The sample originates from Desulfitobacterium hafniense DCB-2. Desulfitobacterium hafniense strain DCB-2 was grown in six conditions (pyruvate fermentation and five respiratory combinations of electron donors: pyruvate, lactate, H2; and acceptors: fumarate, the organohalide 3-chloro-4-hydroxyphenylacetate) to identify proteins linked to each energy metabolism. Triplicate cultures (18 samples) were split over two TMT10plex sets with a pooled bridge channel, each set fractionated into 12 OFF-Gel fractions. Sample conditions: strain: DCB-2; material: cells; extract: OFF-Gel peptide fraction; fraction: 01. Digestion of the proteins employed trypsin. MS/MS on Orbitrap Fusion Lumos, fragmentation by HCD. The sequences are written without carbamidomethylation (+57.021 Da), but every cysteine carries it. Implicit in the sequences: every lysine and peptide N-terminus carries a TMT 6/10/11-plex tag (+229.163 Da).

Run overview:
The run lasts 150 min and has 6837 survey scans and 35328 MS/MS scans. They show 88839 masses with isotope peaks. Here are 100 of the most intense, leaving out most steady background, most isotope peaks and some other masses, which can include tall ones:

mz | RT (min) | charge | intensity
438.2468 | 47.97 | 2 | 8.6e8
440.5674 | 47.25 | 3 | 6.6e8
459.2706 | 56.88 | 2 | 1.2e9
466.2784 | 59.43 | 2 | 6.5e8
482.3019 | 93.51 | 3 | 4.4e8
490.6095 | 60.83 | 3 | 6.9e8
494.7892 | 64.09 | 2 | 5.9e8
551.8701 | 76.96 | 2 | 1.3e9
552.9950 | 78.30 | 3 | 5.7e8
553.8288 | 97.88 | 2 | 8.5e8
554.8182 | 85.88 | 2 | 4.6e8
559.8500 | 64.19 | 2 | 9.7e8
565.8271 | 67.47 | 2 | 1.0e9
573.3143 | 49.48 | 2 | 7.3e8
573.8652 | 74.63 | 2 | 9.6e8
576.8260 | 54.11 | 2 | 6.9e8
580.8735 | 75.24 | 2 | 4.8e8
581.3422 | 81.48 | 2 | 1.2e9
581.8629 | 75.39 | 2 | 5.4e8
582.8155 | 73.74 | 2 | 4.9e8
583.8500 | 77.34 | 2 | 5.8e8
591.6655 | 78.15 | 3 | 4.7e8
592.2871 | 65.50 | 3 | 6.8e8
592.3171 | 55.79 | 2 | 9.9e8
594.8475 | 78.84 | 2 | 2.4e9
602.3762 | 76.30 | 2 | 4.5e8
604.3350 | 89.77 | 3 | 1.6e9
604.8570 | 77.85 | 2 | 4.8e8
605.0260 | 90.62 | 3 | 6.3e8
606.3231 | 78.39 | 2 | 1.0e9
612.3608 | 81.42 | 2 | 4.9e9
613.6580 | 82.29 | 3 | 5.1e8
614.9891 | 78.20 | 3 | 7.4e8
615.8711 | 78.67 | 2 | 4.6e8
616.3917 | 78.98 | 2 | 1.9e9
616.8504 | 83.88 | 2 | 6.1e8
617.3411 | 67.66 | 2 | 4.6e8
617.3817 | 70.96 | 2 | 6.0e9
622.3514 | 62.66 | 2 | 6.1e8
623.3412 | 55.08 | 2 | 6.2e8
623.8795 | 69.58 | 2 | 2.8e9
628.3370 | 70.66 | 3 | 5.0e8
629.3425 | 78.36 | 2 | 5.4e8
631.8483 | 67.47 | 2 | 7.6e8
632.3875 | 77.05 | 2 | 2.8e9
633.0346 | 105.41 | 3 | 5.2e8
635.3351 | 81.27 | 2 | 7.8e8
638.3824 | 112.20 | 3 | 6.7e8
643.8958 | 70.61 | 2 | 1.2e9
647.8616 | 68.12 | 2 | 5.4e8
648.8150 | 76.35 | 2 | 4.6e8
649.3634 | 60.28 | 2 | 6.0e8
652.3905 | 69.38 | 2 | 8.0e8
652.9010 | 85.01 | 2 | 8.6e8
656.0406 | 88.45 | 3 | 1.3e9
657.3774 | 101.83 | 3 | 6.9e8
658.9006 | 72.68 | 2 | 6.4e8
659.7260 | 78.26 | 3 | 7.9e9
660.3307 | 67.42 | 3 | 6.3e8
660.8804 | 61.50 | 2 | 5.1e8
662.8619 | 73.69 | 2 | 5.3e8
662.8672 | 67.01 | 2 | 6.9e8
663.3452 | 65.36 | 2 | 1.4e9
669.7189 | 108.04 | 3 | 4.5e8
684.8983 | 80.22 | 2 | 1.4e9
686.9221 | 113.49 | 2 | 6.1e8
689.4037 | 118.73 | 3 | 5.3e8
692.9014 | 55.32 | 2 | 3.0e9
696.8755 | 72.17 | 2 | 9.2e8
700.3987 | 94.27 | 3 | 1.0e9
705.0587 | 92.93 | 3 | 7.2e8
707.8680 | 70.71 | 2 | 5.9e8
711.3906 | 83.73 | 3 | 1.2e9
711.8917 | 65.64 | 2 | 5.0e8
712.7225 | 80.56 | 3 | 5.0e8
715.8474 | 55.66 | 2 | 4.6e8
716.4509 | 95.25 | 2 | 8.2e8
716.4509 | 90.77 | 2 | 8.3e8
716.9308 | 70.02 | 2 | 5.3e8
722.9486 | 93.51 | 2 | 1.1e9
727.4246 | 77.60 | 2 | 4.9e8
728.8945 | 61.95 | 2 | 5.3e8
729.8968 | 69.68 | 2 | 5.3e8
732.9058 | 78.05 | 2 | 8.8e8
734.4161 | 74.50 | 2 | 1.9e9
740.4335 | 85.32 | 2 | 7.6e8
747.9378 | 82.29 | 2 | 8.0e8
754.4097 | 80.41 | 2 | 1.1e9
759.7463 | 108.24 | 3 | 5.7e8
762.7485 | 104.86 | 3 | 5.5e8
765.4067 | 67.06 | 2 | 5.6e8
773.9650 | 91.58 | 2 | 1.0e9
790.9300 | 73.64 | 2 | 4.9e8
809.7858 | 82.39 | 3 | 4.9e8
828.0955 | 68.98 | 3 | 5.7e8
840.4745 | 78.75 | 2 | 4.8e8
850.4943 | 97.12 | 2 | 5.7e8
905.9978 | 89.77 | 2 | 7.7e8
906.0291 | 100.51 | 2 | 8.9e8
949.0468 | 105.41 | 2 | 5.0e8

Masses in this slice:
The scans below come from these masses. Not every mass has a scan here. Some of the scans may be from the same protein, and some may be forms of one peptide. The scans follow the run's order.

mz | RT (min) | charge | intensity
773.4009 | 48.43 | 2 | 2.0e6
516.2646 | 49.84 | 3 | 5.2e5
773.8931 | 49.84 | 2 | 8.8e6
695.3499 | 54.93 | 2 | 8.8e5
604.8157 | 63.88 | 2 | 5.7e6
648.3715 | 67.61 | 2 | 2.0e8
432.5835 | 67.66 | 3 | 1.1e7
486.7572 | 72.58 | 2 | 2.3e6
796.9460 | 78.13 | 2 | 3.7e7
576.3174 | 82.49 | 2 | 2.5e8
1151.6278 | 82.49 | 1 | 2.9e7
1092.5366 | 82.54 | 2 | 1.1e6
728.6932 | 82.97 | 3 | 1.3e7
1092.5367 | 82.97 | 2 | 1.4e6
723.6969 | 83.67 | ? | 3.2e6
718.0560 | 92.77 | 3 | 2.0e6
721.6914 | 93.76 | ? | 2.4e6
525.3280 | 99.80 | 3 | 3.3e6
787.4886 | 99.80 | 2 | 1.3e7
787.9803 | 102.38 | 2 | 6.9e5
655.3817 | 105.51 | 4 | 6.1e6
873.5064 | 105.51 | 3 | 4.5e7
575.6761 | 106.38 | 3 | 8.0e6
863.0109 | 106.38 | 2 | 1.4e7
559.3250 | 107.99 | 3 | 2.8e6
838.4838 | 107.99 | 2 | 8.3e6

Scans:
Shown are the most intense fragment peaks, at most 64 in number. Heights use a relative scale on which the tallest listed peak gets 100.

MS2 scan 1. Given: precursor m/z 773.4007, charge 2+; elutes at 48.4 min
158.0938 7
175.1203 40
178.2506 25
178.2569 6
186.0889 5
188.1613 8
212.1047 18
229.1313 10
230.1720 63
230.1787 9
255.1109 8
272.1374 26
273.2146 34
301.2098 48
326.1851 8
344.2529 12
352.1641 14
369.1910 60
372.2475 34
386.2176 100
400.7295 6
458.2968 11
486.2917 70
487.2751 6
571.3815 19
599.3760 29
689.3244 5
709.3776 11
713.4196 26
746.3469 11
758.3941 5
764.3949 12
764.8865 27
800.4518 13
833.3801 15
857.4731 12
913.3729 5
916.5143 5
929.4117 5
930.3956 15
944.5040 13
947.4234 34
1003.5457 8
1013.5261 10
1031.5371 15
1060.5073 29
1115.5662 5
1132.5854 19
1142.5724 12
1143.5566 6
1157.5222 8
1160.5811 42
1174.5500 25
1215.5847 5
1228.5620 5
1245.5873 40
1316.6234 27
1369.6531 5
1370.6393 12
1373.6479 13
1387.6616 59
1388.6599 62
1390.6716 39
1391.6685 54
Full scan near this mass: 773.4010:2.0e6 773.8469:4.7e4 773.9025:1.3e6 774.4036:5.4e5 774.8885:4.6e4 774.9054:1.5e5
Ion assignments:
ion	m/z
y(1)+	175.1203
y(3)+	386.2176
y(6)+	689.3244
y(7)+	746.3469
y(8)+	833.3801
y(9)+	947.4234
y(10)+	1060.5073
y(11)+	1174.5500
y(12)+	1245.5873
b(1)+	301.2098
b(2)+	372.2475
b(3)+	486.2917
b(4)+	599.3760
b(5)+	713.4196
b(6)+	800.4518
b(7)+	857.4731
b(8)+	944.5040
b(9)+	1031.5371
b(10)+	1160.5811
y(1)-NH3+	158.0938
y(2)-NH3+	272.1374
y(3)-NH3+	369.1910
y(9)-H2O+	929.4117
y(9)-NH3+	930.3956
y(11)-NH3+	1157.5222
y(12)-NH3+	1228.5620
b(9)-H2O+	1013.5261
b(10)-H2O+	1142.5724
b(10)-NH3+	1143.5566
a(1)+	273.2146
a(2)+	344.2529
a(3)+	458.2968
a(4)+	571.3815
a(8)+	916.5143
a(9)+	1003.5457
a(10)+	1132.5854
parent-H2O++	764.3949
parent-NH3++	764.8865
int(AN)	186.0889
int(PN)	212.1047
cleaved tag	230.1720
Possible sequences:
1. AANINSGSSEPNR (confident)
Protein: Large ribosomal subunit protein uL11 (rplK, B8G1V0)

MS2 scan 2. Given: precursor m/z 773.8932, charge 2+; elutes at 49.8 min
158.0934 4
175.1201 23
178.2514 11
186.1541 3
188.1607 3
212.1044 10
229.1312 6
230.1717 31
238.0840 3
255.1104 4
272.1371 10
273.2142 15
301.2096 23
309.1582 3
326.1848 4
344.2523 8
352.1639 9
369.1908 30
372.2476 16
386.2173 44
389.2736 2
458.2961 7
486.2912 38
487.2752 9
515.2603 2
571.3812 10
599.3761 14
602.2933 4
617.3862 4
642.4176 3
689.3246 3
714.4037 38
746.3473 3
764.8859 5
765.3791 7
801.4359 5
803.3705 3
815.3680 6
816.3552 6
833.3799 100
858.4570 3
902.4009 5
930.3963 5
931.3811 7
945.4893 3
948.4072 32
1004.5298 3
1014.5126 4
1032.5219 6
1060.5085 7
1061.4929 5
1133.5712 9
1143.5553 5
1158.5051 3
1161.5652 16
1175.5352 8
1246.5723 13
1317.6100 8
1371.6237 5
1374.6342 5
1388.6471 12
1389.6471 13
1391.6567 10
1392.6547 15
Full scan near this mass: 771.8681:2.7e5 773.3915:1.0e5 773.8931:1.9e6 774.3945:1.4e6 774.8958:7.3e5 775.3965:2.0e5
Against scan 1, the neutral mass is about 0.98 Da heavier. The peaks in common include scan 1's b(2)+, b(3)+, b(4)+, y(1)+, y(3)+, y(6)+, y(7)+ and y(8)+. Moved by the same mass: that scan's b(5)+ to 714.4037, b(6)+ to 801.4359, b(7)+ to 858.4570, b(8)+ to 945.4893, b(9)+ to 1032.5219.
Ion assignments:
ion	m/z
y(1)+	175.1201
y(3)+	386.2173
y(4)+	515.2603
y(5)+	602.2933
y(6)+	689.3246
y(7)+	746.3473
y(8)+	833.3799
y(9)+	948.4072
y(10)+	1061.4929
y(11)+	1175.5352
y(12)+	1246.5723
b(1)+	301.2096
b(2)+	372.2476
b(3)+	486.2912
b(4)+	599.3761
b(5)+	714.4037
b(6)+	801.4359
b(7)+	858.4570
b(8)+	945.4893
b(9)+	1032.5219
b(10)+	1161.5652
y(1)-NH3+	158.0934
y(2)-NH3+	272.1371
y(3)-NH3+	369.1908
y(8)-H2O+	815.3680
y(8)-NH3+	816.3552
y(9)-H2O+	930.3963
y(9)-NH3+	931.3811
y(11)-NH3+	1158.5051
b(9)-H2O+	1014.5126
b(10)-H2O+	1143.5553
a(1)+	273.2142
a(2)+	344.2523
a(3)+	458.2961
a(4)+	571.3812
a(9)+	1004.5298
a(10)+	1133.5712
parent-H2O++	764.8859
parent-NH3++	765.3791
int(PN)	212.1044
cleaved tag	230.1717
Possible sequences:
1. AANIN(deam)SGSSEPNR (confident)
Protein: Large ribosomal subunit protein uL11 (rplK, B8G1V0)

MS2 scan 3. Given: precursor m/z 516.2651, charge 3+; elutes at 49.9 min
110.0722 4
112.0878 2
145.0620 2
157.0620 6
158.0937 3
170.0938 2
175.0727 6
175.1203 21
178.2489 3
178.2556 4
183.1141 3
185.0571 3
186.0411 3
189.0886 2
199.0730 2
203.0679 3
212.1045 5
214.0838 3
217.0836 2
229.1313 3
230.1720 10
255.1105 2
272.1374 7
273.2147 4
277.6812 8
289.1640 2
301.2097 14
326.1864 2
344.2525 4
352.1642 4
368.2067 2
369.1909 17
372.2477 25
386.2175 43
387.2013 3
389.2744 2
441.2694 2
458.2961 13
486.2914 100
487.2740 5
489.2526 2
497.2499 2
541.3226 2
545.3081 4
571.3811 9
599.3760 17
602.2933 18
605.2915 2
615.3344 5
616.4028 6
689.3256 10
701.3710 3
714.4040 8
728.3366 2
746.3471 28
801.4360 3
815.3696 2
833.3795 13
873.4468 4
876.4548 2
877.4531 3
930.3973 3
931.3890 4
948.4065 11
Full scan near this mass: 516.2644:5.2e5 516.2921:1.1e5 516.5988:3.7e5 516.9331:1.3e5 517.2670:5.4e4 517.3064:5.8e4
The same neutral mass as scan 2, at another charge and at about the same time. Shared peaks include scan 2's b(6)+, y(1)+, y(3)+, y(5)+, y(6)+, y(7)+, y(8)+ and y(9)+.
Ion assignments:
ion	m/z
y(1)+	175.1203
y(2)+	289.1640
y(3)+	386.2175
y(5)+	602.2933
y(6)+	689.3256
y(7)+	746.3471
y(8)+	833.3795
y(9)+	948.4065
b(1)+	301.2097
b(2)+	372.2477
b(3)+	486.2914
b(4)+	599.3760
b(5)+	714.4040
b(6)+	801.4360
y(1)-NH3+	158.0937
y(2)-NH3+	272.1374
y(3)-H2O+	368.2067
y(3)-NH3+	369.1909
y(4)-H2O+	497.2499
y(7)-H2O+	728.3366
y(8)-H2O+	815.3696
y(9)-H2O+	930.3973
y(9)-NH3+	931.3890
a(1)+	273.2147
a(2)+	344.2525
a(3)+	458.2961
a(4)+	571.3811
int(SG)	145.0620
int(SS-H2O)	157.0620
int(SS)	175.0727
int(N(deam)S-H2O)	185.0571
int(SE-CO)	189.0886
int(SE-H2O)	199.0730
int(N(deam)S)	203.0679
int(PN)	212.1045
int(SE)	217.0836
immonium R-NH3	112.0878
cleaved tag	230.1720
Possible sequences:
1. AANIN(deam)SGSSEPNR (confident)
Protein: Large ribosomal subunit protein uL11 (rplK, B8G1V0)

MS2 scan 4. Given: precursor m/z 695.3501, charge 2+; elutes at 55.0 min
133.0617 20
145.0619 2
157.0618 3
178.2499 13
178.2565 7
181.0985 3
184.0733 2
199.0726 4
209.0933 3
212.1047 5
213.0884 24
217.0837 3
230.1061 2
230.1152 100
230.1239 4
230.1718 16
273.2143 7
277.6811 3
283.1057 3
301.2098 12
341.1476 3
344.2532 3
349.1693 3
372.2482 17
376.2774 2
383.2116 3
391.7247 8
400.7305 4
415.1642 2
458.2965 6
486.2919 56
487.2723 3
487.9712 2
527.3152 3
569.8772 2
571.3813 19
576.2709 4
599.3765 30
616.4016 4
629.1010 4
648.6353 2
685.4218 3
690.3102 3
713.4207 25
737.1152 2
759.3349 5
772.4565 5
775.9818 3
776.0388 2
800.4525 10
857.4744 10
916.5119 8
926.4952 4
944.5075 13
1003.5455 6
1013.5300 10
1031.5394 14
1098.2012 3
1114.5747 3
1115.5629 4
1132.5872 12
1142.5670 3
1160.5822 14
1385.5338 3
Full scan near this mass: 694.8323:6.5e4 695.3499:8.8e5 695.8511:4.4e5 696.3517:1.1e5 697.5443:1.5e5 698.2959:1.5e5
Relative to scan 1, this peptide measures about 156.10 Da lighter. Shared peaks include scan 1's b(3)+, b(4)+, b(5)+, b(6)+, b(7)+, b(8)+, b(9)+ and b(10)+. Shifted by that mass: that scan's y(3)+ to 230.1152 (y(2)+ here).
Ion assignments:
ion	m/z
y(1)+	133.0617
y(2)+	230.1152
b(1)+	301.2098
b(2)+	372.2482
b(3)+	486.2919
b(4)+	599.3765
b(5)+	713.4207
b(6)+	800.4525
b(7)+	857.4744
b(8)+	944.5075
b(9)+	1031.5394
b(10)+	1160.5822
y(2)-H2O+	212.1047
y(2)-NH3+	213.0884
y(3)-H2O+	341.1476
b(8)-H2O+	926.4952
b(9)-H2O+	1013.5300
b(10)-H2O+	1142.5670
a(1)+	273.2143
a(2)+	344.2532
a(3)+	458.2965
a(4)+	571.3813
a(5)+	685.4218
a(6)+	772.4565
a(8)+	916.5119
a(9)+	1003.5455
a(10)+	1132.5872
int(SG)	145.0619
int(SE-H2O)	199.0726
int(SE)	217.0837
cleaved tag	230.1718
Possible sequences:
1. AANINSGSSEPN (confident)
Protein: Large ribosomal subunit protein uL11 (rplK, B8G1V0)

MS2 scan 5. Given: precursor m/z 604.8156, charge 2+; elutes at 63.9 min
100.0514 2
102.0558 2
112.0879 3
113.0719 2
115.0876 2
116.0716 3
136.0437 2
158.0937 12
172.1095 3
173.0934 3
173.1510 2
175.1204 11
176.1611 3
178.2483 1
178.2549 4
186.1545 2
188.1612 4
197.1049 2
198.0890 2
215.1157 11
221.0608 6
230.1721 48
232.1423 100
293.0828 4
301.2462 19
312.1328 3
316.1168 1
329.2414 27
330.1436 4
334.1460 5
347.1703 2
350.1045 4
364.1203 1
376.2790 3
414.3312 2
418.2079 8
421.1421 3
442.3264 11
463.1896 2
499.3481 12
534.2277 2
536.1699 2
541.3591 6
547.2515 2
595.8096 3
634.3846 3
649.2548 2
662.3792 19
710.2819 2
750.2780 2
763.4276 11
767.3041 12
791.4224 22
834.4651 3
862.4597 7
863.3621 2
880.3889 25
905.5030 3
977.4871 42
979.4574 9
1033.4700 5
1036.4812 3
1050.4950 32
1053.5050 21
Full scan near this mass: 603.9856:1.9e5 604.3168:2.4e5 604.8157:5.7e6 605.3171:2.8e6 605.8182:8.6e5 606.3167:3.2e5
Ion assignments:
ion	m/z
y(1)+	175.1204
y(2)+	232.1423
y(3)+	347.1703
y(4)+	418.2079
y(5)+	547.2515
y(6)+	710.2819
y(7)+	767.3041
y(8)+	880.3889
b(1)+	329.2414
b(2)+	442.3264
b(3)+	499.3481
b(4)+	662.3792
b(5)+	791.4224
b(6)+	862.4597
b(7)+	977.4871
y(1)-NH3+	158.0937
y(2)-NH3+	215.1157
y(3)-NH3+	330.1436
y(7)-NH3+	750.2780
y(8)-NH3+	863.3621
a(1)+	301.2462
a(2)+	414.3312
a(4)+	634.3846
a(5)+	763.4276
a(6)+	834.4651
parent-H2O++	595.8096
int(GM(diox))	221.0608
int(M(diox)E)	293.0828
int(EAD)	316.1168
int(LGM(diox))	334.1460
int(GM(diox)E)	350.1045
int(M(diox)EA)	364.1203
int(GM(diox)EA)	421.1421
int(LGM(diox)E)	463.1896
immonium E	102.0558
immonium R-NH3	112.0879
cleaved tag	230.1721
Possible sequences:
1. VLGM(diox)EADGR (probable)
Protein: Elongation factor G (Dhaf_2972, B8FYS2)

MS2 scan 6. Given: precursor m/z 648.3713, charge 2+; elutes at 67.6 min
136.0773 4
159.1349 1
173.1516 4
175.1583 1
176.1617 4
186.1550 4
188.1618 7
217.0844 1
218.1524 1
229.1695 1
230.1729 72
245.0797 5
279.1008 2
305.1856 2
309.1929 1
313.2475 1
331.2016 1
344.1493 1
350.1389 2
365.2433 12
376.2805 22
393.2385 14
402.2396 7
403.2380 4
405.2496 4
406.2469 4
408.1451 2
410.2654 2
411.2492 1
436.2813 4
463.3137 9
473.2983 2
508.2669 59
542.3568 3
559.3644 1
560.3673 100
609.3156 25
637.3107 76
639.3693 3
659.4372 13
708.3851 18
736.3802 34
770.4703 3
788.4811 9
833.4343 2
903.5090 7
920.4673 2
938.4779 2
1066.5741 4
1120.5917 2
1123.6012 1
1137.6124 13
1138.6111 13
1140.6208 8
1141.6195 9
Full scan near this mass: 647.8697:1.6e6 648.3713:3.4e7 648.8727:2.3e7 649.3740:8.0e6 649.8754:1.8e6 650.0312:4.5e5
Ion assignments:
ion	m/z
y(1)+	376.2805
y(2)+	463.3137
y(3)+	560.3673
y(4)+	659.4372
y(5)+	788.4811
y(6)+	903.5090
b(1)+	393.2385
b(2)+	508.2669
b(3)+	637.3107
b(4)+	736.3802
b(5)+	833.4343
b(6)+	920.4673
y(3)-H2O+	542.3568
y(5)-H2O+	770.4703
a(1)+	365.2433
a(3)+	609.3156
a(4)+	708.3851
parent-H2O++	639.3693
int(DE-CO)	217.0844
int(DE)	245.0797
int(DEV)	344.1493
immonium Y	136.0773
cleaved tag	230.1729
Possible sequences:
1. YDEVPSK (confident)
Protein: Elongation factor G (Dhaf_2972, B8FYS2)

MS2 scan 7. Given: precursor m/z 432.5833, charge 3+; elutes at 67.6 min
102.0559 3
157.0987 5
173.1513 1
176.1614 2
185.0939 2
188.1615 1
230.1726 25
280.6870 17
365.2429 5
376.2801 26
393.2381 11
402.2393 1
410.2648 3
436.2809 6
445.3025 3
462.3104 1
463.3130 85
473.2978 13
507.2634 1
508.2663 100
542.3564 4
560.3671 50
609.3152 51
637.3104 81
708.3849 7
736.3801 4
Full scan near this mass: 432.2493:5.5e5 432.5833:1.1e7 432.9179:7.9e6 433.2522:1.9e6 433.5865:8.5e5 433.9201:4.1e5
The same neutral mass as scan 6, at another charge and at about the same time. Shared peaks include that scan's b(1)+, b(2)+, b(3)+, b(4)+, y(1)+, y(2)+ and y(3)+.
Ion assignments:
ion	m/z
y(1)+	376.2801
y(2)+	463.3130
y(3)+	560.3671
y(3)++	280.6870
b(1)+	393.2381
b(2)+	508.2663
b(3)+	637.3104
b(4)+	736.3801
y(2)-H2O+	445.3025
y(3)-H2O+	542.3564
a(1)+	365.2429
a(3)+	609.3152
a(4)+	708.3849
int(PS-CO)	157.0987
int(PS)	185.0939
immonium E	102.0559
cleaved tag	230.1726
Possible sequences:
1. YDEVPSK (confident)
Protein: Elongation factor G (Dhaf_2972, B8FYS2)

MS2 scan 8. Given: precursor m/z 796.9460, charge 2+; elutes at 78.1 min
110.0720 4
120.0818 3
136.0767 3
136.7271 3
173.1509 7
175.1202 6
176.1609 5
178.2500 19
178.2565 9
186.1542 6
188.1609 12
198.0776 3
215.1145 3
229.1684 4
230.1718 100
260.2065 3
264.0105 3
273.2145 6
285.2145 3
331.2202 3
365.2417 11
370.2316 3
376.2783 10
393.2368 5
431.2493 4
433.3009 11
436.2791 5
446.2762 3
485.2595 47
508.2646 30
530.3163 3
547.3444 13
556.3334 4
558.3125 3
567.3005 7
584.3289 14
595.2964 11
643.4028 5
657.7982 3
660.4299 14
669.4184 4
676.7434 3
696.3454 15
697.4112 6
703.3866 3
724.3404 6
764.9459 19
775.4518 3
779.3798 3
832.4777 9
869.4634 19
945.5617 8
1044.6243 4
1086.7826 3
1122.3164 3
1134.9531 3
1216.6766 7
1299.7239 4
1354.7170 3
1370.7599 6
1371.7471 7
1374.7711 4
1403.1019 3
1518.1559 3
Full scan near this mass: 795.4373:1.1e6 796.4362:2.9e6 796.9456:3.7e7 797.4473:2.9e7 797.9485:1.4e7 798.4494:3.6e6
Ion assignments:
ion	m/z
y(1)+	376.2783
y(2)+	433.3009
y(3)+	547.3444
y(4)+	660.4299
y(5)+	775.4518
y(6)+	832.4777
y(7)+	945.5617
y(8)+	1044.6243
y(10)+	1216.6766
y(3)-NH3+	530.3163
y(4)-NH3+	643.4028
b(2)-CH4SO+	370.2316
b(3)-CH4SO+	485.2595
b(4)-CH4SO+	584.3289
b(5)-CH4SO+	697.4112
b(7)-CH4SO+	869.4634
parent-CH4SO++	764.9459
cleaved tag	230.1718
Possible sequences:
1. M(ox)GDVIGDINGK (confident)
Protein: Elongation factor G (Dhaf_2972, B8FYS2)

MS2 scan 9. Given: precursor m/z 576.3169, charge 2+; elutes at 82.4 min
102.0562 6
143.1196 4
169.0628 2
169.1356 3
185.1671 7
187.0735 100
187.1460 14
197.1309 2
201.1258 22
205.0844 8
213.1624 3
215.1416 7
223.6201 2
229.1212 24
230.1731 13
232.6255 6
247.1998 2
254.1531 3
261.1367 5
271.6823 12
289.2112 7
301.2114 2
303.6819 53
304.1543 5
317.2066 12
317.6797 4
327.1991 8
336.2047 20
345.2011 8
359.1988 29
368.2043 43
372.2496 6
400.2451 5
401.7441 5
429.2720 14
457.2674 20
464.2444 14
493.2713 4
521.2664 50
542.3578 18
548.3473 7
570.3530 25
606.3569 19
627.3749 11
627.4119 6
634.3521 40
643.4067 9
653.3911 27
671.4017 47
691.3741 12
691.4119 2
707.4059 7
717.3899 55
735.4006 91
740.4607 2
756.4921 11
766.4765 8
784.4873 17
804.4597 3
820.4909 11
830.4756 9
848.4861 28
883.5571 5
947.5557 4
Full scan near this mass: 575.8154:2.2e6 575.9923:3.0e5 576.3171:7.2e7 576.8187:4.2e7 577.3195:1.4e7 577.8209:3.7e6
Ion assignments:
ion	m/z
y(2)+	205.0844
y(3)+	304.1543
b(1)+	317.2066
b(2)+	464.2444
b(3)+	521.2664
b(4)+	634.3521
b(5)+	735.4006
b(6)+	848.4861
b(7)+	947.5557
y(2)-H2O+	187.0735
b(2)-CH4SO+	400.2451
b(3)-CH4SO+	457.2674
b(4)-CH4SO+	570.3530
b(5)-CH4SO+	671.4017
b(5)-H2O+	717.3899
b(6)-CH4SO+	784.4873
b(6)-H2O+	830.4756
b(7)-CH4SO+	883.5571
a(1)+	289.2112
a(3)+	493.2713
a(4)+	606.3569
a(5)+	707.4059
a(6)+	820.4909
int(IV-CO)	185.1671
int(IT-CO)	187.1460
int(IT-H2O)	197.1309
int(VE-CO)	201.1258
int(IV)	213.1624
int(IT)	215.1416
int(VE)	229.1212
immonium E	102.0562
cleaved tag	230.1731
Possible sequences:
1. SM(ox)GITIVEG (confident)
Protein: Large ribosomal subunit protein uL11 (rplK, B8G1V0)

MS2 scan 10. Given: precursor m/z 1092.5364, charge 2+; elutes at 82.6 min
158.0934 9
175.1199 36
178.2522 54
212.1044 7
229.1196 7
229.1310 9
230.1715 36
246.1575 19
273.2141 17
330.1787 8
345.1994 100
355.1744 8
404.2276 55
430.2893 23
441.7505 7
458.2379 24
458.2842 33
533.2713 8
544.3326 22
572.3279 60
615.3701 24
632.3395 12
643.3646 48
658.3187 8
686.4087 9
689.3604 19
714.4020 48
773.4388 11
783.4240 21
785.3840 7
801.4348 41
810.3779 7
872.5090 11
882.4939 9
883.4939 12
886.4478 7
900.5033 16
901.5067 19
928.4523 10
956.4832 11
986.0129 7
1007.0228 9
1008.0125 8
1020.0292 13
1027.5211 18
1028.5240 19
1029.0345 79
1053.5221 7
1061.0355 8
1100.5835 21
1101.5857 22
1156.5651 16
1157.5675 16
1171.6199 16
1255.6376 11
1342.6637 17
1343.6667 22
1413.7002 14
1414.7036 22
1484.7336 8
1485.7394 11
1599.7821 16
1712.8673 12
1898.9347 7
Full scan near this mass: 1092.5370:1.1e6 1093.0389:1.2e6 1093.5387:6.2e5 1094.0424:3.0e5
Ion assignments:
ion	m/z
y(1)+	175.1199
y(2)+	246.1575
y(4)+	404.2276
y(5)+	533.2713
y(6)+	632.3395
b(1)+	345.1994
b(2)+	458.2842
b(3)+	572.3279
b(4)+	643.3646
b(5)+	714.4020
b(6)+	801.4348
b(7)+	900.5033
b(9)+	1100.5835
b(10)+	1171.6199
y(1)-NH3+	158.0934
y(2)-NH3+	229.1310
y(3)-NH3+	330.1787
b(6)-H2O+	783.4240
b(7)-H2O+	882.4939
a(2)+	430.2893
a(3)+	544.3326
a(4)+	615.3701
a(5)+	686.4087
a(6)+	773.4388
a(7)+	872.5090
int(VE)	229.1196
cleaved tag	230.1715
b(9)+ isotope	1101.5857
Possible sequences:
1. DLNAASVEAAM(ox)SM(ox)VEGTAR (confident)
Protein: Large ribosomal subunit protein uL11 (rplK, B8G1V0)

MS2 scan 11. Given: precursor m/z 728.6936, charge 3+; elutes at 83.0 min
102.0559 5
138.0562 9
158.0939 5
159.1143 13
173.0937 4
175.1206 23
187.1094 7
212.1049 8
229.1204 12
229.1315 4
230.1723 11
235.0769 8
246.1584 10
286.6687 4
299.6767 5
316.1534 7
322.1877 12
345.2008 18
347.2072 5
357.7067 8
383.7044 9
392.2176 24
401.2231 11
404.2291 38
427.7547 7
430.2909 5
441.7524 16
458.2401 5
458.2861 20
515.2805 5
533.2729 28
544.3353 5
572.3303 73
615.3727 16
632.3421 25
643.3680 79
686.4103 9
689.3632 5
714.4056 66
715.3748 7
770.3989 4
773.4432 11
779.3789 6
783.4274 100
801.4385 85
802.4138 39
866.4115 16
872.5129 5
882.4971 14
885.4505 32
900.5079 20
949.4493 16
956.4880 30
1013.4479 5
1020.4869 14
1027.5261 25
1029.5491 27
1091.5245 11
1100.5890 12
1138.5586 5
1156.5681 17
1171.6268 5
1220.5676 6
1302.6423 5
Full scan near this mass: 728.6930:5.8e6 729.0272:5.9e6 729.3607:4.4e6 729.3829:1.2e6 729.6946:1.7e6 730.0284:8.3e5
Same neutral mass as scan 10, at another charge and at about the same time. Recurring here: that scan's b(7)+, b(9)+, b(10)+, y(1)+, y(2)+, y(4)+, y(5)+ and y(6)+.
Ion assignments:
ion	m/z
y(1)+	175.1206
y(2)+	246.1584
y(3)+	347.2072
y(4)+	404.2291
y(5)+	533.2729
y(6)+	632.3421
y(7)+	779.3789
y(8)+	866.4115
y(9)+	1013.4479
b(1)+	345.2008
b(2)+	458.2861
b(3)+	572.3303
b(4)+	643.3680
b(5)+	714.4056
b(6)+	801.4385
b(7)+	900.5079
b(8)+	1029.5491
b(9)+	1100.5890
b(10)+	1171.6268
y(1)-NH3+	158.0939
y(2)-NH3+	229.1315
y(8)-CH4SO+	802.4138
y(9)-CH4SO+	949.4493
y(10)-CH4SO+	1020.4869
y(11)-CH4SO+	1091.5245
y(12)-CH4SO+	1220.5676
b(6)-H2O+	783.4274
b(7)-H2O+	882.4971
a(2)+	430.2909
a(3)+	544.3353
a(4)+	615.3727
a(5)+	686.4103
a(6)+	773.4432
a(7)+	872.5129
int(SV-CO)	159.1143
int(TA)	173.0937
int(SV)	187.1094
int(VE)	229.1204
int(M(ox)S)	235.0769
int(SVE)	316.1534
immonium E	102.0559
cleaved tag	230.1723
Possible sequences:
1. DLNAASVEAAM(ox)SM(ox)VEGTAR (confident)
Protein: Large ribosomal subunit protein uL11 (rplK, B8G1V0)

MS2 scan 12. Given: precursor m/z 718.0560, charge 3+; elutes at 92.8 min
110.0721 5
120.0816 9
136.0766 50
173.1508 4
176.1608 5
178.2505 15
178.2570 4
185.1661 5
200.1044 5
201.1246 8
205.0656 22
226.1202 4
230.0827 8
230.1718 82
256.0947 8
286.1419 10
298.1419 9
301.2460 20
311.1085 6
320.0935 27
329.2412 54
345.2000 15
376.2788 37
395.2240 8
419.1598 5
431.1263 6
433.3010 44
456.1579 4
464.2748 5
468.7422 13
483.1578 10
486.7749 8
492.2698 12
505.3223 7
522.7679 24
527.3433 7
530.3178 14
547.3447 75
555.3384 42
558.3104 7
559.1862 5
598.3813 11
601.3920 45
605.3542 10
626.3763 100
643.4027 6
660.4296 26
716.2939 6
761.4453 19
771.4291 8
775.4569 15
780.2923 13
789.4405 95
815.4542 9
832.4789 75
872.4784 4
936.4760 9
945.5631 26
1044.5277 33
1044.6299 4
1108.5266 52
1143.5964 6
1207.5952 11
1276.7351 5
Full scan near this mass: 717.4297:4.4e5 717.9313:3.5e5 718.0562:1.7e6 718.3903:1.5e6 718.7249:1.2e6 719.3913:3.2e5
Compared with scan 8, the neutral mass is about 559.27 Da heavier. Shared peaks include scan 8's y(1)+, y(2)+, y(3)+, y(4)+, y(5)+, y(6)+, y(7)+ and y(8)+.
Ion assignments:
ion	m/z
y(1)+	376.2788
y(2)+	433.3010
y(3)+	547.3447
y(4)+	660.4296
y(5)+	775.4569
y(6)+	832.4789
y(7)+	945.5631
y(8)+	1044.6299
b(1)+	329.2412
b(3)+	555.3384
b(4)+	626.3763
b(5)+	789.4405
b(6)+	936.4760
b(8)+	1108.5266
b(9)+	1207.5952
y(3)-NH3+	530.3178
y(4)-NH3+	643.4027
y(6)-NH3+	815.4542
b(5)-H2O+	771.4291
b(6)-CH4SO+	872.4784
b(8)-CH4SO+	1044.5277
b(9)-CH4SO+	1143.5964
a(1)+	301.2460
a(3)+	527.3433
a(4)+	598.3813
a(5)+	761.4453
int(M(ox)G)	205.0656
int(IGD)	286.1419
int(PEA)	298.1419
int(YM(ox))	311.1085
int(M(ox)GD)	320.0935
int(M(ox)GDV)	419.1598
int(YM(ox)GD)	483.1578
immonium Y	136.0766
cleaved tag	230.1718
Possible sequences:
1. VPEAYM(ox)GDVIGDINGK (confident)
Protein: Elongation factor G (Dhaf_2972, B8FYS2)

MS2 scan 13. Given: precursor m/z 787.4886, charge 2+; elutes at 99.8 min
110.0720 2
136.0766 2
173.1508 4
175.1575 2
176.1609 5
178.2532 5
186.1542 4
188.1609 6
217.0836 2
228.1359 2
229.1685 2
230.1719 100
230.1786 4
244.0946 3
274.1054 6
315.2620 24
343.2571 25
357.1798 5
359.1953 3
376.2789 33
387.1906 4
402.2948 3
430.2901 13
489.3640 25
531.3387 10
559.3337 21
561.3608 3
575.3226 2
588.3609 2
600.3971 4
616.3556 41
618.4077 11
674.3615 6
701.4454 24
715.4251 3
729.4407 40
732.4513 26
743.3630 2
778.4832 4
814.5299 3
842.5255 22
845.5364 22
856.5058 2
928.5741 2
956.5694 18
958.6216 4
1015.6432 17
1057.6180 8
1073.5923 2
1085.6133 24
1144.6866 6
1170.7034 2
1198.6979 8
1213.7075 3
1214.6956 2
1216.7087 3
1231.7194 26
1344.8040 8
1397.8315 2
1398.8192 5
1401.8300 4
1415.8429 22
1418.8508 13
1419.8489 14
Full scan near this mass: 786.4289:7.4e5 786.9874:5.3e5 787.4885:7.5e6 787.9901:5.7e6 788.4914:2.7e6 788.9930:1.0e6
Ion assignments:
ion	m/z
y(1)+	376.2789
y(2)+	489.3640
y(3)+	618.4077
y(4)+	732.4513
y(5)+	845.5364
y(6)+	958.6216
y(7)+	1015.6432
y(8)+	1144.6866
y(9)+	1231.7194
b(1)+	343.2571
b(2)+	430.2901
b(3)+	559.3337
b(4)+	616.3556
b(5)+	729.4407
b(6)+	842.5255
b(7)+	956.5694
b(8)+	1085.6133
b(9)+	1198.6979
y(3)-H2O+	600.3971
y(4)-NH3+	715.4251
y(9)-H2O+	1213.7075
y(9)-NH3+	1214.6956
a(1)+	315.2620
a(2)+	402.2948
a(3)+	531.3387
a(4)+	588.3609
a(5)+	701.4454
a(6)+	814.5299
a(7)+	928.5741
a(8)+	1057.6180
a(9)+	1170.7034
parent-H2O++	778.4832
int(SE)	217.0836
int(IN)	228.1359
int(NE)	244.0946
int(SEG)	274.1054
int(INE)	357.1798
int(SEGI)	387.1906
cleaved tag	230.1719
Possible sequences:
1. ISEGIINELK (confident)
Protein: Elongation factor G (Dhaf_2972, B8FYS2)

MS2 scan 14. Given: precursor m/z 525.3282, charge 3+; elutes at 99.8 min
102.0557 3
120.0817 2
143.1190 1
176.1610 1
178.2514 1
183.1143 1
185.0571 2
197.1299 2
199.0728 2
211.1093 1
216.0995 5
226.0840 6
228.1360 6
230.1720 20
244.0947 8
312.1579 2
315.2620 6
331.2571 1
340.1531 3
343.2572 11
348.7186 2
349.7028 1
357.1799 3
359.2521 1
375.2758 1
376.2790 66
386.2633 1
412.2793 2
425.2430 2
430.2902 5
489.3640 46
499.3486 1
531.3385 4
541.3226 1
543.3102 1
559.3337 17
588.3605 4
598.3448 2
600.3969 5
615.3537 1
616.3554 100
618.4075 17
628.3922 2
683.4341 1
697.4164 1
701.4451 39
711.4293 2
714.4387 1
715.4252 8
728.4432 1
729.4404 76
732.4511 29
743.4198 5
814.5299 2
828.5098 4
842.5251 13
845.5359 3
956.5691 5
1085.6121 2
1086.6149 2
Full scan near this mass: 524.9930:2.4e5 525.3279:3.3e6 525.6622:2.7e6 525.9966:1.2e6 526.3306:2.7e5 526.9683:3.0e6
The same neutral mass as scan 13, at another charge and at about the same time. The peaks in common include that scan's b(6)+, b(7)+, b(8)+, y(1)+, y(2)+, y(3)+, y(4)+ and y(5)+.
Ion assignments:
ion	m/z
y(1)+	376.2790
y(2)+	489.3640
y(3)+	618.4075
y(4)+	732.4511
y(5)+	845.5359
b(1)+	343.2572
b(2)+	430.2902
b(3)+	559.3337
b(4)+	616.3554
b(5)+	729.4404
b(6)+	842.5251
b(7)+	956.5691
b(8)+	1085.6121
y(1)-NH3+	359.2521
y(3)-H2O+	600.3969
y(4)-H2O+	714.4387
y(4)-NH3+	715.4252
y(5)-NH3+	828.5098
b(2)-H2O+	412.2793
b(3)-H2O+	541.3226
b(4)-H2O+	598.3448
b(5)-H2O+	711.4293
a(1)+	315.2620
a(3)+	531.3385
a(4)+	588.3605
a(5)+	701.4451
a(6)+	814.5299
int(NE-CO)	216.0995
int(NE-H2O)	226.0840
int(IN)	228.1360
int(NE)	244.0947
int(INE)	357.1799
immonium E	102.0557
cleaved tag	230.1720
b(8)+ isotope	1086.6149
Possible sequences:
1. ISEGIINELK (confident)
Protein: Elongation factor G (Dhaf_2972, B8FYS2)

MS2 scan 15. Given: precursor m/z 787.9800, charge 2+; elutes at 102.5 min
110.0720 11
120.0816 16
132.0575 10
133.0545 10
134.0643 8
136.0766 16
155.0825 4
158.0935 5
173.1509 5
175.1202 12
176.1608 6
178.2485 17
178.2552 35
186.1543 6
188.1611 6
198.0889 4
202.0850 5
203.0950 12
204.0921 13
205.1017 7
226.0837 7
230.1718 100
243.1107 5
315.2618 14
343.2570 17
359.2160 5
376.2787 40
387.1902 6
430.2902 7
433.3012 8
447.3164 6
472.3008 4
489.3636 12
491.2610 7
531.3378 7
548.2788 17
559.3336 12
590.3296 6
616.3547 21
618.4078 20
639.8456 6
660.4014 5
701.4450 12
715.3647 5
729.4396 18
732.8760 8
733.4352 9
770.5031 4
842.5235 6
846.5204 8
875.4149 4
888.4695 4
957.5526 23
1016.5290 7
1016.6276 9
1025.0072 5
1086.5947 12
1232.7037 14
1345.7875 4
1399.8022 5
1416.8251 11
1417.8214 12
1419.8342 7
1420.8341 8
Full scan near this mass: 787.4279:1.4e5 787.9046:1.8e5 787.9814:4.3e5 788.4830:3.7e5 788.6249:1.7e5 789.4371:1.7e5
Compared with scan 14, the neutral mass is about 0.98 Da heavier. The peaks in common include that scan's b(2)+, b(3)+, b(4)+, b(5)+, b(6)+, y(1)+, y(2)+ and y(3)+. Moved by the same mass: that scan's b(7)+ to 957.5526, b(8)+ to 1086.5947, y(4)+ to 733.4352, y(5)+ to 846.5204.
Ion assignments:
ion	m/z
y(1)+	376.2787
y(2)+	489.3636
y(3)+	618.4078
y(4)+	733.4352
y(5)+	846.5204
y(7)+	1016.6276
y(9)+	1232.7037
b(1)+	343.2570
b(2)+	430.2902
b(3)+	559.3336
b(4)+	616.3547
b(5)+	729.4396
b(6)+	842.5235
b(7)+	957.5526
b(8)+	1086.5947
a(1)+	315.2618
a(3)+	531.3378
a(5)+	701.4450
int(SEGI)	387.1902
cleaved tag	230.1718
Possible sequences:
1. ISEGIIN(deam)ELK (confident)
Protein: Elongation factor G (Dhaf_2972, B8FYS2)

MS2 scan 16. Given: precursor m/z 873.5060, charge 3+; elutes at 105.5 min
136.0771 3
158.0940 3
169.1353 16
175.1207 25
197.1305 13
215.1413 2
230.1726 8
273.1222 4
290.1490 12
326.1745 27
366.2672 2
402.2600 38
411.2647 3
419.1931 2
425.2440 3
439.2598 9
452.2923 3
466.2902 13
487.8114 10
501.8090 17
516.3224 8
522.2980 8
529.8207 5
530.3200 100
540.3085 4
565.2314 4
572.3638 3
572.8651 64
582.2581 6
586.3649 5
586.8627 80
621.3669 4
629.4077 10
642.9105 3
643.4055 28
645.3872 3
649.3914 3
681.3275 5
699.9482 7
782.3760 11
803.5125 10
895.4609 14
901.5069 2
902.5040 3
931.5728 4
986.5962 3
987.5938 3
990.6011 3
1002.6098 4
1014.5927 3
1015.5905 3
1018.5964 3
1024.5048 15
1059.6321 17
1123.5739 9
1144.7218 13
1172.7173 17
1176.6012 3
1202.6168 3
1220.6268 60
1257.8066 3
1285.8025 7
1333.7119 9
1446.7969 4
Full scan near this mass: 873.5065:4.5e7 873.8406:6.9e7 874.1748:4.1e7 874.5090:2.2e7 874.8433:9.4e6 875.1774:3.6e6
Ion assignments:
ion	m/z
y(1)+	175.1207
y(2)+	290.1490
y(3)+	419.1931
y(4)+	582.2581
y(5)+	681.3275
y(6)+	782.3760
y(7)+	895.4609
y(8)+	1024.5048
y(9)+	1123.5739
y(10)+	1220.6268
y(11)+	1333.7119
y(12)+	1446.7969
b(3)+	803.5125
b(3)++	402.2600
b(4)+	931.5728
b(4)++	466.2902
b(5)+	1002.6098
b(5)++	501.8090
b(6)+	1059.6321
b(6)++	530.3200
b(7)+	1172.7173
b(7)++	586.8627
b(8)+	1285.8025
b(8)++	643.4055
b(9)++	699.9482
y(1)-NH3+	158.0940
y(2)-NH3+	273.1222
y(4)-NH3+	565.2314
y(10)-H2O+	1202.6168
a(7)+	1144.7218
a(8)+	1257.8066
int(PV-CO)	169.1353
int(PV)	197.1305
int(IT)	215.1413
int(PVE)	326.1745
int(IPVE)	439.2598
int(PVEIT)	540.3085
immonium Y	136.0771
cleaved tag	230.1726
Possible sequences:
1. TKDQAGLIIPVEITVYEDR (confident)
Protein: Large ribosomal subunit protein uL11 (rplK, B8G1V0)

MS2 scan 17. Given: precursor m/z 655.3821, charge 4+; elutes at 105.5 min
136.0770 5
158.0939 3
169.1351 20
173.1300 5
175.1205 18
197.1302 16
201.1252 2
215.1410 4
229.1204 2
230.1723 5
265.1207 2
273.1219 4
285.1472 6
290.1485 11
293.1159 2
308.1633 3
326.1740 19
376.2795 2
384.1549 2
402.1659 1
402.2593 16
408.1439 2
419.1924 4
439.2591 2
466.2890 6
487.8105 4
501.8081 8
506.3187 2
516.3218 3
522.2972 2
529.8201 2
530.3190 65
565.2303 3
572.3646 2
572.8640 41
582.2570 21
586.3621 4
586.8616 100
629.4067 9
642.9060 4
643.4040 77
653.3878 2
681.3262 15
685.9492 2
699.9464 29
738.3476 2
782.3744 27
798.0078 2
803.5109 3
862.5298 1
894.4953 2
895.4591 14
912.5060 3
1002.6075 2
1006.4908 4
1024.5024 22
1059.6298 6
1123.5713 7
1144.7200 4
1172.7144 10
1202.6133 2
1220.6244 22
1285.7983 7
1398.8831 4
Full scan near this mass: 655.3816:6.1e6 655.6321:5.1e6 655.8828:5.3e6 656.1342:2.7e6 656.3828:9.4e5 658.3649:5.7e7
The same neutral mass as scan 16, in a different charge state and at about the same time. Shared peaks include that scan's y(3)+, y(4)+, y(5)+, y(6)+, y(7)+, y(8)+, y(9)+ and y(10)+.
Ion assignments:
ion	m/z
y(1)+	175.1205
y(2)+	290.1485
y(3)+	419.1924
y(4)+	582.2570
y(5)+	681.3262
y(6)+	782.3744
y(7)+	895.4591
y(8)+	1024.5024
y(9)+	1123.5713
y(10)+	1220.6244
b(3)+	803.5109
b(3)++	402.2593
b(4)++	466.2890
b(5)+	1002.6075
b(5)++	501.8081
b(6)+	1059.6298
b(6)++	530.3190
b(7)+	1172.7144
b(7)++	586.8616
b(8)+	1285.7983
b(8)++	643.4040
b(9)+	1398.8831
b(9)++	699.9464
b(11)++	798.0078
b(12)++	862.5298
y(1)-NH3+	158.0939
y(2)-NH3+	273.1219
y(3)-NH3+	402.1659
y(4)-NH3+	565.2303
y(8)-H2O+	1006.4908
y(10)-H2O+	1202.6133
a(7)+	1144.7200
int(PV-CO)	169.1351
int(TV-CO)	173.1300
int(PV)	197.1302
int(TV)	201.1252
int(IT)	215.1410
int(VE)	229.1204
int(YE-CO)	265.1207
int(YE)	293.1159
int(PVE-H2O)	308.1633
int(PVE)	326.1740
int(YED)	408.1439
int(IPVE)	439.2591
immonium Y	136.0770
cleaved tag	230.1723
Possible sequences:
1. TKDQAGLIIPVEITVYEDR (confident)
Protein: Large ribosomal subunit protein uL11 (rplK, B8G1V0)

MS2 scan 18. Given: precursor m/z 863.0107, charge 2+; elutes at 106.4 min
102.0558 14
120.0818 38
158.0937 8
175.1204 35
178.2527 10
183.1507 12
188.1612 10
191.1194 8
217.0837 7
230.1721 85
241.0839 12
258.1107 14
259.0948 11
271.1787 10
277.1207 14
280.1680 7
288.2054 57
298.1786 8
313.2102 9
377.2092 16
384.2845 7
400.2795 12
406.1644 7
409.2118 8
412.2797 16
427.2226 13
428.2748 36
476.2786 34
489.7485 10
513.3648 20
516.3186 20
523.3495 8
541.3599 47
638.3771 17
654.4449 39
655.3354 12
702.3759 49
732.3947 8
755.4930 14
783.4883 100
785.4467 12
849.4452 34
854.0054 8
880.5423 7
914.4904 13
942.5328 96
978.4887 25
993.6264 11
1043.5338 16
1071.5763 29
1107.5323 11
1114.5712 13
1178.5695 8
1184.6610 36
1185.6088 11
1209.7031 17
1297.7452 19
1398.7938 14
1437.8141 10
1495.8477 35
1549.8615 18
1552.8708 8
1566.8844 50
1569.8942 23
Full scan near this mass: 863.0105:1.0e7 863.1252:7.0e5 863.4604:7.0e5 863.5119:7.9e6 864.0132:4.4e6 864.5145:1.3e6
Ion assignments:
ion	m/z
y(1)+	175.1204
y(2)+	288.2054
y(4)+	516.3186
y(6)+	732.3947
y(8)+	942.5328
y(9)+	1071.5763
y(10)+	1184.6610
y(11)+	1297.7452
y(12)+	1398.7938
b(2)+	428.2748
b(3)+	541.3599
b(4)+	654.4449
b(5)+	783.4883
b(6)+	880.5423
b(7)+	993.6264
b(9)+	1209.7031
b(11)+	1437.8141
y(1)-NH3+	158.0937
y(2)-NH3+	271.1787
b(3)-H2O+	523.3495
a(2)+	400.2795
a(3)+	513.3648
a(5)+	755.4930
parent-H2O++	854.0054
int(SE)	217.0837
int(PIS-H2O)	280.1680
int(PIS)	298.1786
int(EPIS)	427.2226
int(PISEVE)	655.3354
immonium E	102.0558
cleaved tag	230.1721
Possible sequences:
1. PTLLEPISEVEIR (confident)
Protein: Elongation factor G (Dhaf_2972, B8FYS2)

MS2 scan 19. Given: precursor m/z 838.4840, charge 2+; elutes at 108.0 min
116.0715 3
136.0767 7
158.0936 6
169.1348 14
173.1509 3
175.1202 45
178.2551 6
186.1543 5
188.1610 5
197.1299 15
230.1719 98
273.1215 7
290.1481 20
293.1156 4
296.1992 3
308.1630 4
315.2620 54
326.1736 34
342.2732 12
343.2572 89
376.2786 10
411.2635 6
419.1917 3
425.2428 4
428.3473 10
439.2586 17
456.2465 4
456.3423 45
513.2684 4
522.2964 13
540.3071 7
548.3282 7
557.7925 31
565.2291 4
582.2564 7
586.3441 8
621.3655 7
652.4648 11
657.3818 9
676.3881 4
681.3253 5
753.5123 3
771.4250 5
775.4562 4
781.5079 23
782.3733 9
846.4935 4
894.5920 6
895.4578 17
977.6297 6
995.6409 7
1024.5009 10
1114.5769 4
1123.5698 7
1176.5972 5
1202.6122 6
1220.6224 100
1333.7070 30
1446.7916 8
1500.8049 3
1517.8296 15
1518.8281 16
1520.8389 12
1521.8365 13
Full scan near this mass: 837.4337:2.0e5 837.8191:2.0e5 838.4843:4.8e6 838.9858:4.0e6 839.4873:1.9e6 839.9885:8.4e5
Relative to scan 16, this peptide measures about 942.54 Da lighter. The peaks in common include scan 16's y(4)+, y(5)+, y(6)+, y(7)+, y(8)+, y(9)+, y(10)+ and y(11)+. Moved by the same mass: scan 16's b(8)+ to 343.2572 (b(1)+ here).
Ion assignments:
ion	m/z
y(1)+	175.1202
y(2)+	290.1481
y(3)+	419.1917
y(4)+	582.2564
y(5)+	681.3253
y(6)+	782.3733
y(7)+	895.4578
y(8)+	1024.5009
y(9)+	1123.5698
y(10)+	1220.6224
y(11)+	1333.7070
b(1)+	343.2572
b(2)+	456.3423
b(4)+	652.4648
b(5)+	781.5079
b(6)+	894.5920
b(7)+	995.6409
y(1)-NH3+	158.0936
y(2)-NH3+	273.1215
y(4)-NH3+	565.2291
y(10)-H2O+	1202.6122
b(7)-H2O+	977.6297
a(1)+	315.2620
a(2)+	428.3473
a(5)+	753.5123
int(PV-CO)	169.1348
int(PV)	197.1299
int(YE)	293.1156
int(PVE-H2O)	308.1630
int(PVE)	326.1736
int(IPVE)	439.2586
int(PVEIT)	540.3071
immonium Y	136.0767
cleaved tag	230.1719
Possible sequences:
1. IIPVEITVYEDR (confident)
Protein: Large ribosomal subunit protein uL11 (rplK, B8G1V0)

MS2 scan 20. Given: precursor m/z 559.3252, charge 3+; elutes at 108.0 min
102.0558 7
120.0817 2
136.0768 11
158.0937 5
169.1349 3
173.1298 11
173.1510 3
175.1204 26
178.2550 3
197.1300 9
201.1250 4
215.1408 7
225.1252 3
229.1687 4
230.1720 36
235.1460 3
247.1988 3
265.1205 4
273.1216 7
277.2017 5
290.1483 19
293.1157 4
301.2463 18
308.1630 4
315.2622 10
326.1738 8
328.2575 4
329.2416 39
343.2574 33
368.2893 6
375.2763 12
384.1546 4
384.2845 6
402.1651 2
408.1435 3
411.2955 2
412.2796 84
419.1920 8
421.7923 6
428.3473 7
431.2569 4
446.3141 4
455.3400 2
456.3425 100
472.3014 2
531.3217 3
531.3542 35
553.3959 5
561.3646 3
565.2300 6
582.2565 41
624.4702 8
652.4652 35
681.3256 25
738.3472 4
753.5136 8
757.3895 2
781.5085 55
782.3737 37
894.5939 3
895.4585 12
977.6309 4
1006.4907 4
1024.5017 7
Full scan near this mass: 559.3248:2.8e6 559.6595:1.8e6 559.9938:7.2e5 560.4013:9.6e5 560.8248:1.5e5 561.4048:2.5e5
Same neutral mass as scan 19, in a different charge state and at about the same time. The peaks in common include that scan's y(1)+, y(2)+, y(3)+, y(4)+, y(5)+, y(6)+, y(7)+ and y(8)+.
Ion assignments:
ion	m/z
y(1)+	175.1204
y(2)+	290.1483
y(3)+	419.1920
y(4)+	582.2565
y(5)+	681.3256
y(6)+	782.3737
y(7)+	895.4585
y(8)+	1024.5017
b(1)+	343.2574
b(2)+	456.3425
b(3)+	553.3959
b(4)+	652.4652
b(5)+	781.5085
b(6)+	894.5939
y(1)-NH3+	158.0937
y(2)-NH3+	273.1216
y(3)-NH3+	402.1651
y(4)-NH3+	565.2300
y(8)-H2O+	1006.4907
b(7)-H2O+	977.6309
a(1)+	315.2622
a(2)+	428.3473
a(4)+	624.4702
a(5)+	753.5136
int(PV-CO)	169.1349
int(TV-CO)	173.1298
int(PV)	197.1300
int(TV)	201.1250
int(IT)	215.1408
int(YE-CO)	265.1205
int(YE)	293.1157
int(PVE-H2O)	308.1630
int(PVE)	326.1738
int(YED)	408.1435
immonium E	102.0558
immonium Y	136.0768
cleaved tag	230.1720
Possible sequences:
1. IIPVEITVYEDR (confident)
Protein: Large ribosomal subunit protein uL11 (rplK, B8G1V0)

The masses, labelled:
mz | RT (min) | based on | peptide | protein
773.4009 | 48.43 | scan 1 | AANINSGSSEPNR | rplK
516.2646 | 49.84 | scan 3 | AANIN(deam)SGSSEPNR | rplK
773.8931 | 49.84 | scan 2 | AANIN(deam)SGSSEPNR | rplK
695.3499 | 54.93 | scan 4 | AANINSGSSEPN | rplK
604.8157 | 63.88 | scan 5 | VLGM(diox)EADGR | Elongation factor G (B8FYS2)
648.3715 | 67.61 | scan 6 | YDEVPSK | Elongation factor G (B8FYS2)
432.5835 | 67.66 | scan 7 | YDEVPSK | Elongation factor G (B8FYS2)
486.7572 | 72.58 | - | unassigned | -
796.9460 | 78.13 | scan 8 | M(ox)GDVIGDINGK | Elongation factor G (B8FYS2)
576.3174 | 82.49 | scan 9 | SM(ox)GITIVEG | rplK
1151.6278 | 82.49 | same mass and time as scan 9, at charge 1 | SM(ox)GITIVEG | rplK
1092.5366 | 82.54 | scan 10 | DLNAASVEAAM(ox)SM(ox)VEGTAR | rplK
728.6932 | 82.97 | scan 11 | DLNAASVEAAM(ox)SM(ox)VEGTAR | rplK
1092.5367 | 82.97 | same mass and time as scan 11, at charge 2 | DLNAASVEAAM(ox)SM(ox)VEGTAR | rplK
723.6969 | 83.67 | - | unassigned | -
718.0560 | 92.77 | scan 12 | VPEAYM(ox)GDVIGDINGK | Elongation factor G (B8FYS2)
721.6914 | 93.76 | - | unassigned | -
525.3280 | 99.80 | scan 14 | ISEGIINELK | Elongation factor G (B8FYS2)
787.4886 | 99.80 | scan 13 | ISEGIINELK | Elongation factor G (B8FYS2)
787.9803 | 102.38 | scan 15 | ISEGIIN(deam)ELK | Elongation factor G (B8FYS2)
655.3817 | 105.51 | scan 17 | TKDQAGLIIPVEITVYEDR | rplK
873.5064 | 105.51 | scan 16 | TKDQAGLIIPVEITVYEDR | rplK
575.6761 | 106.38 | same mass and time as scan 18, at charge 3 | PTLLEPISEVEIR | Elongation factor G (B8FYS2)
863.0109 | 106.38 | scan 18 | PTLLEPISEVEIR | Elongation factor G (B8FYS2)
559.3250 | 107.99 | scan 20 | IIPVEITVYEDR | rplK
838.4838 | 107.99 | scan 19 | IIPVEITVYEDR | rplK

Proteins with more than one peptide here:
- Scans 1, 2, 3, 4, 9, 10, 11, 16, 17, 19 and 20: 6 peptides of Large ribosomal subunit protein uL11 (rplK, B8G1V0). These scans cover residues 46-64, 82-94 and 115-142 of its 142 residues.
- Scans 5, 6, 7, 8, 12, 13, 14, 15 and 18: 6 peptides of Elongation factor G (Dhaf_2972, B8FYS2). These scans cover residues 575-603, 607-615 and 652-668 of its 673 residues.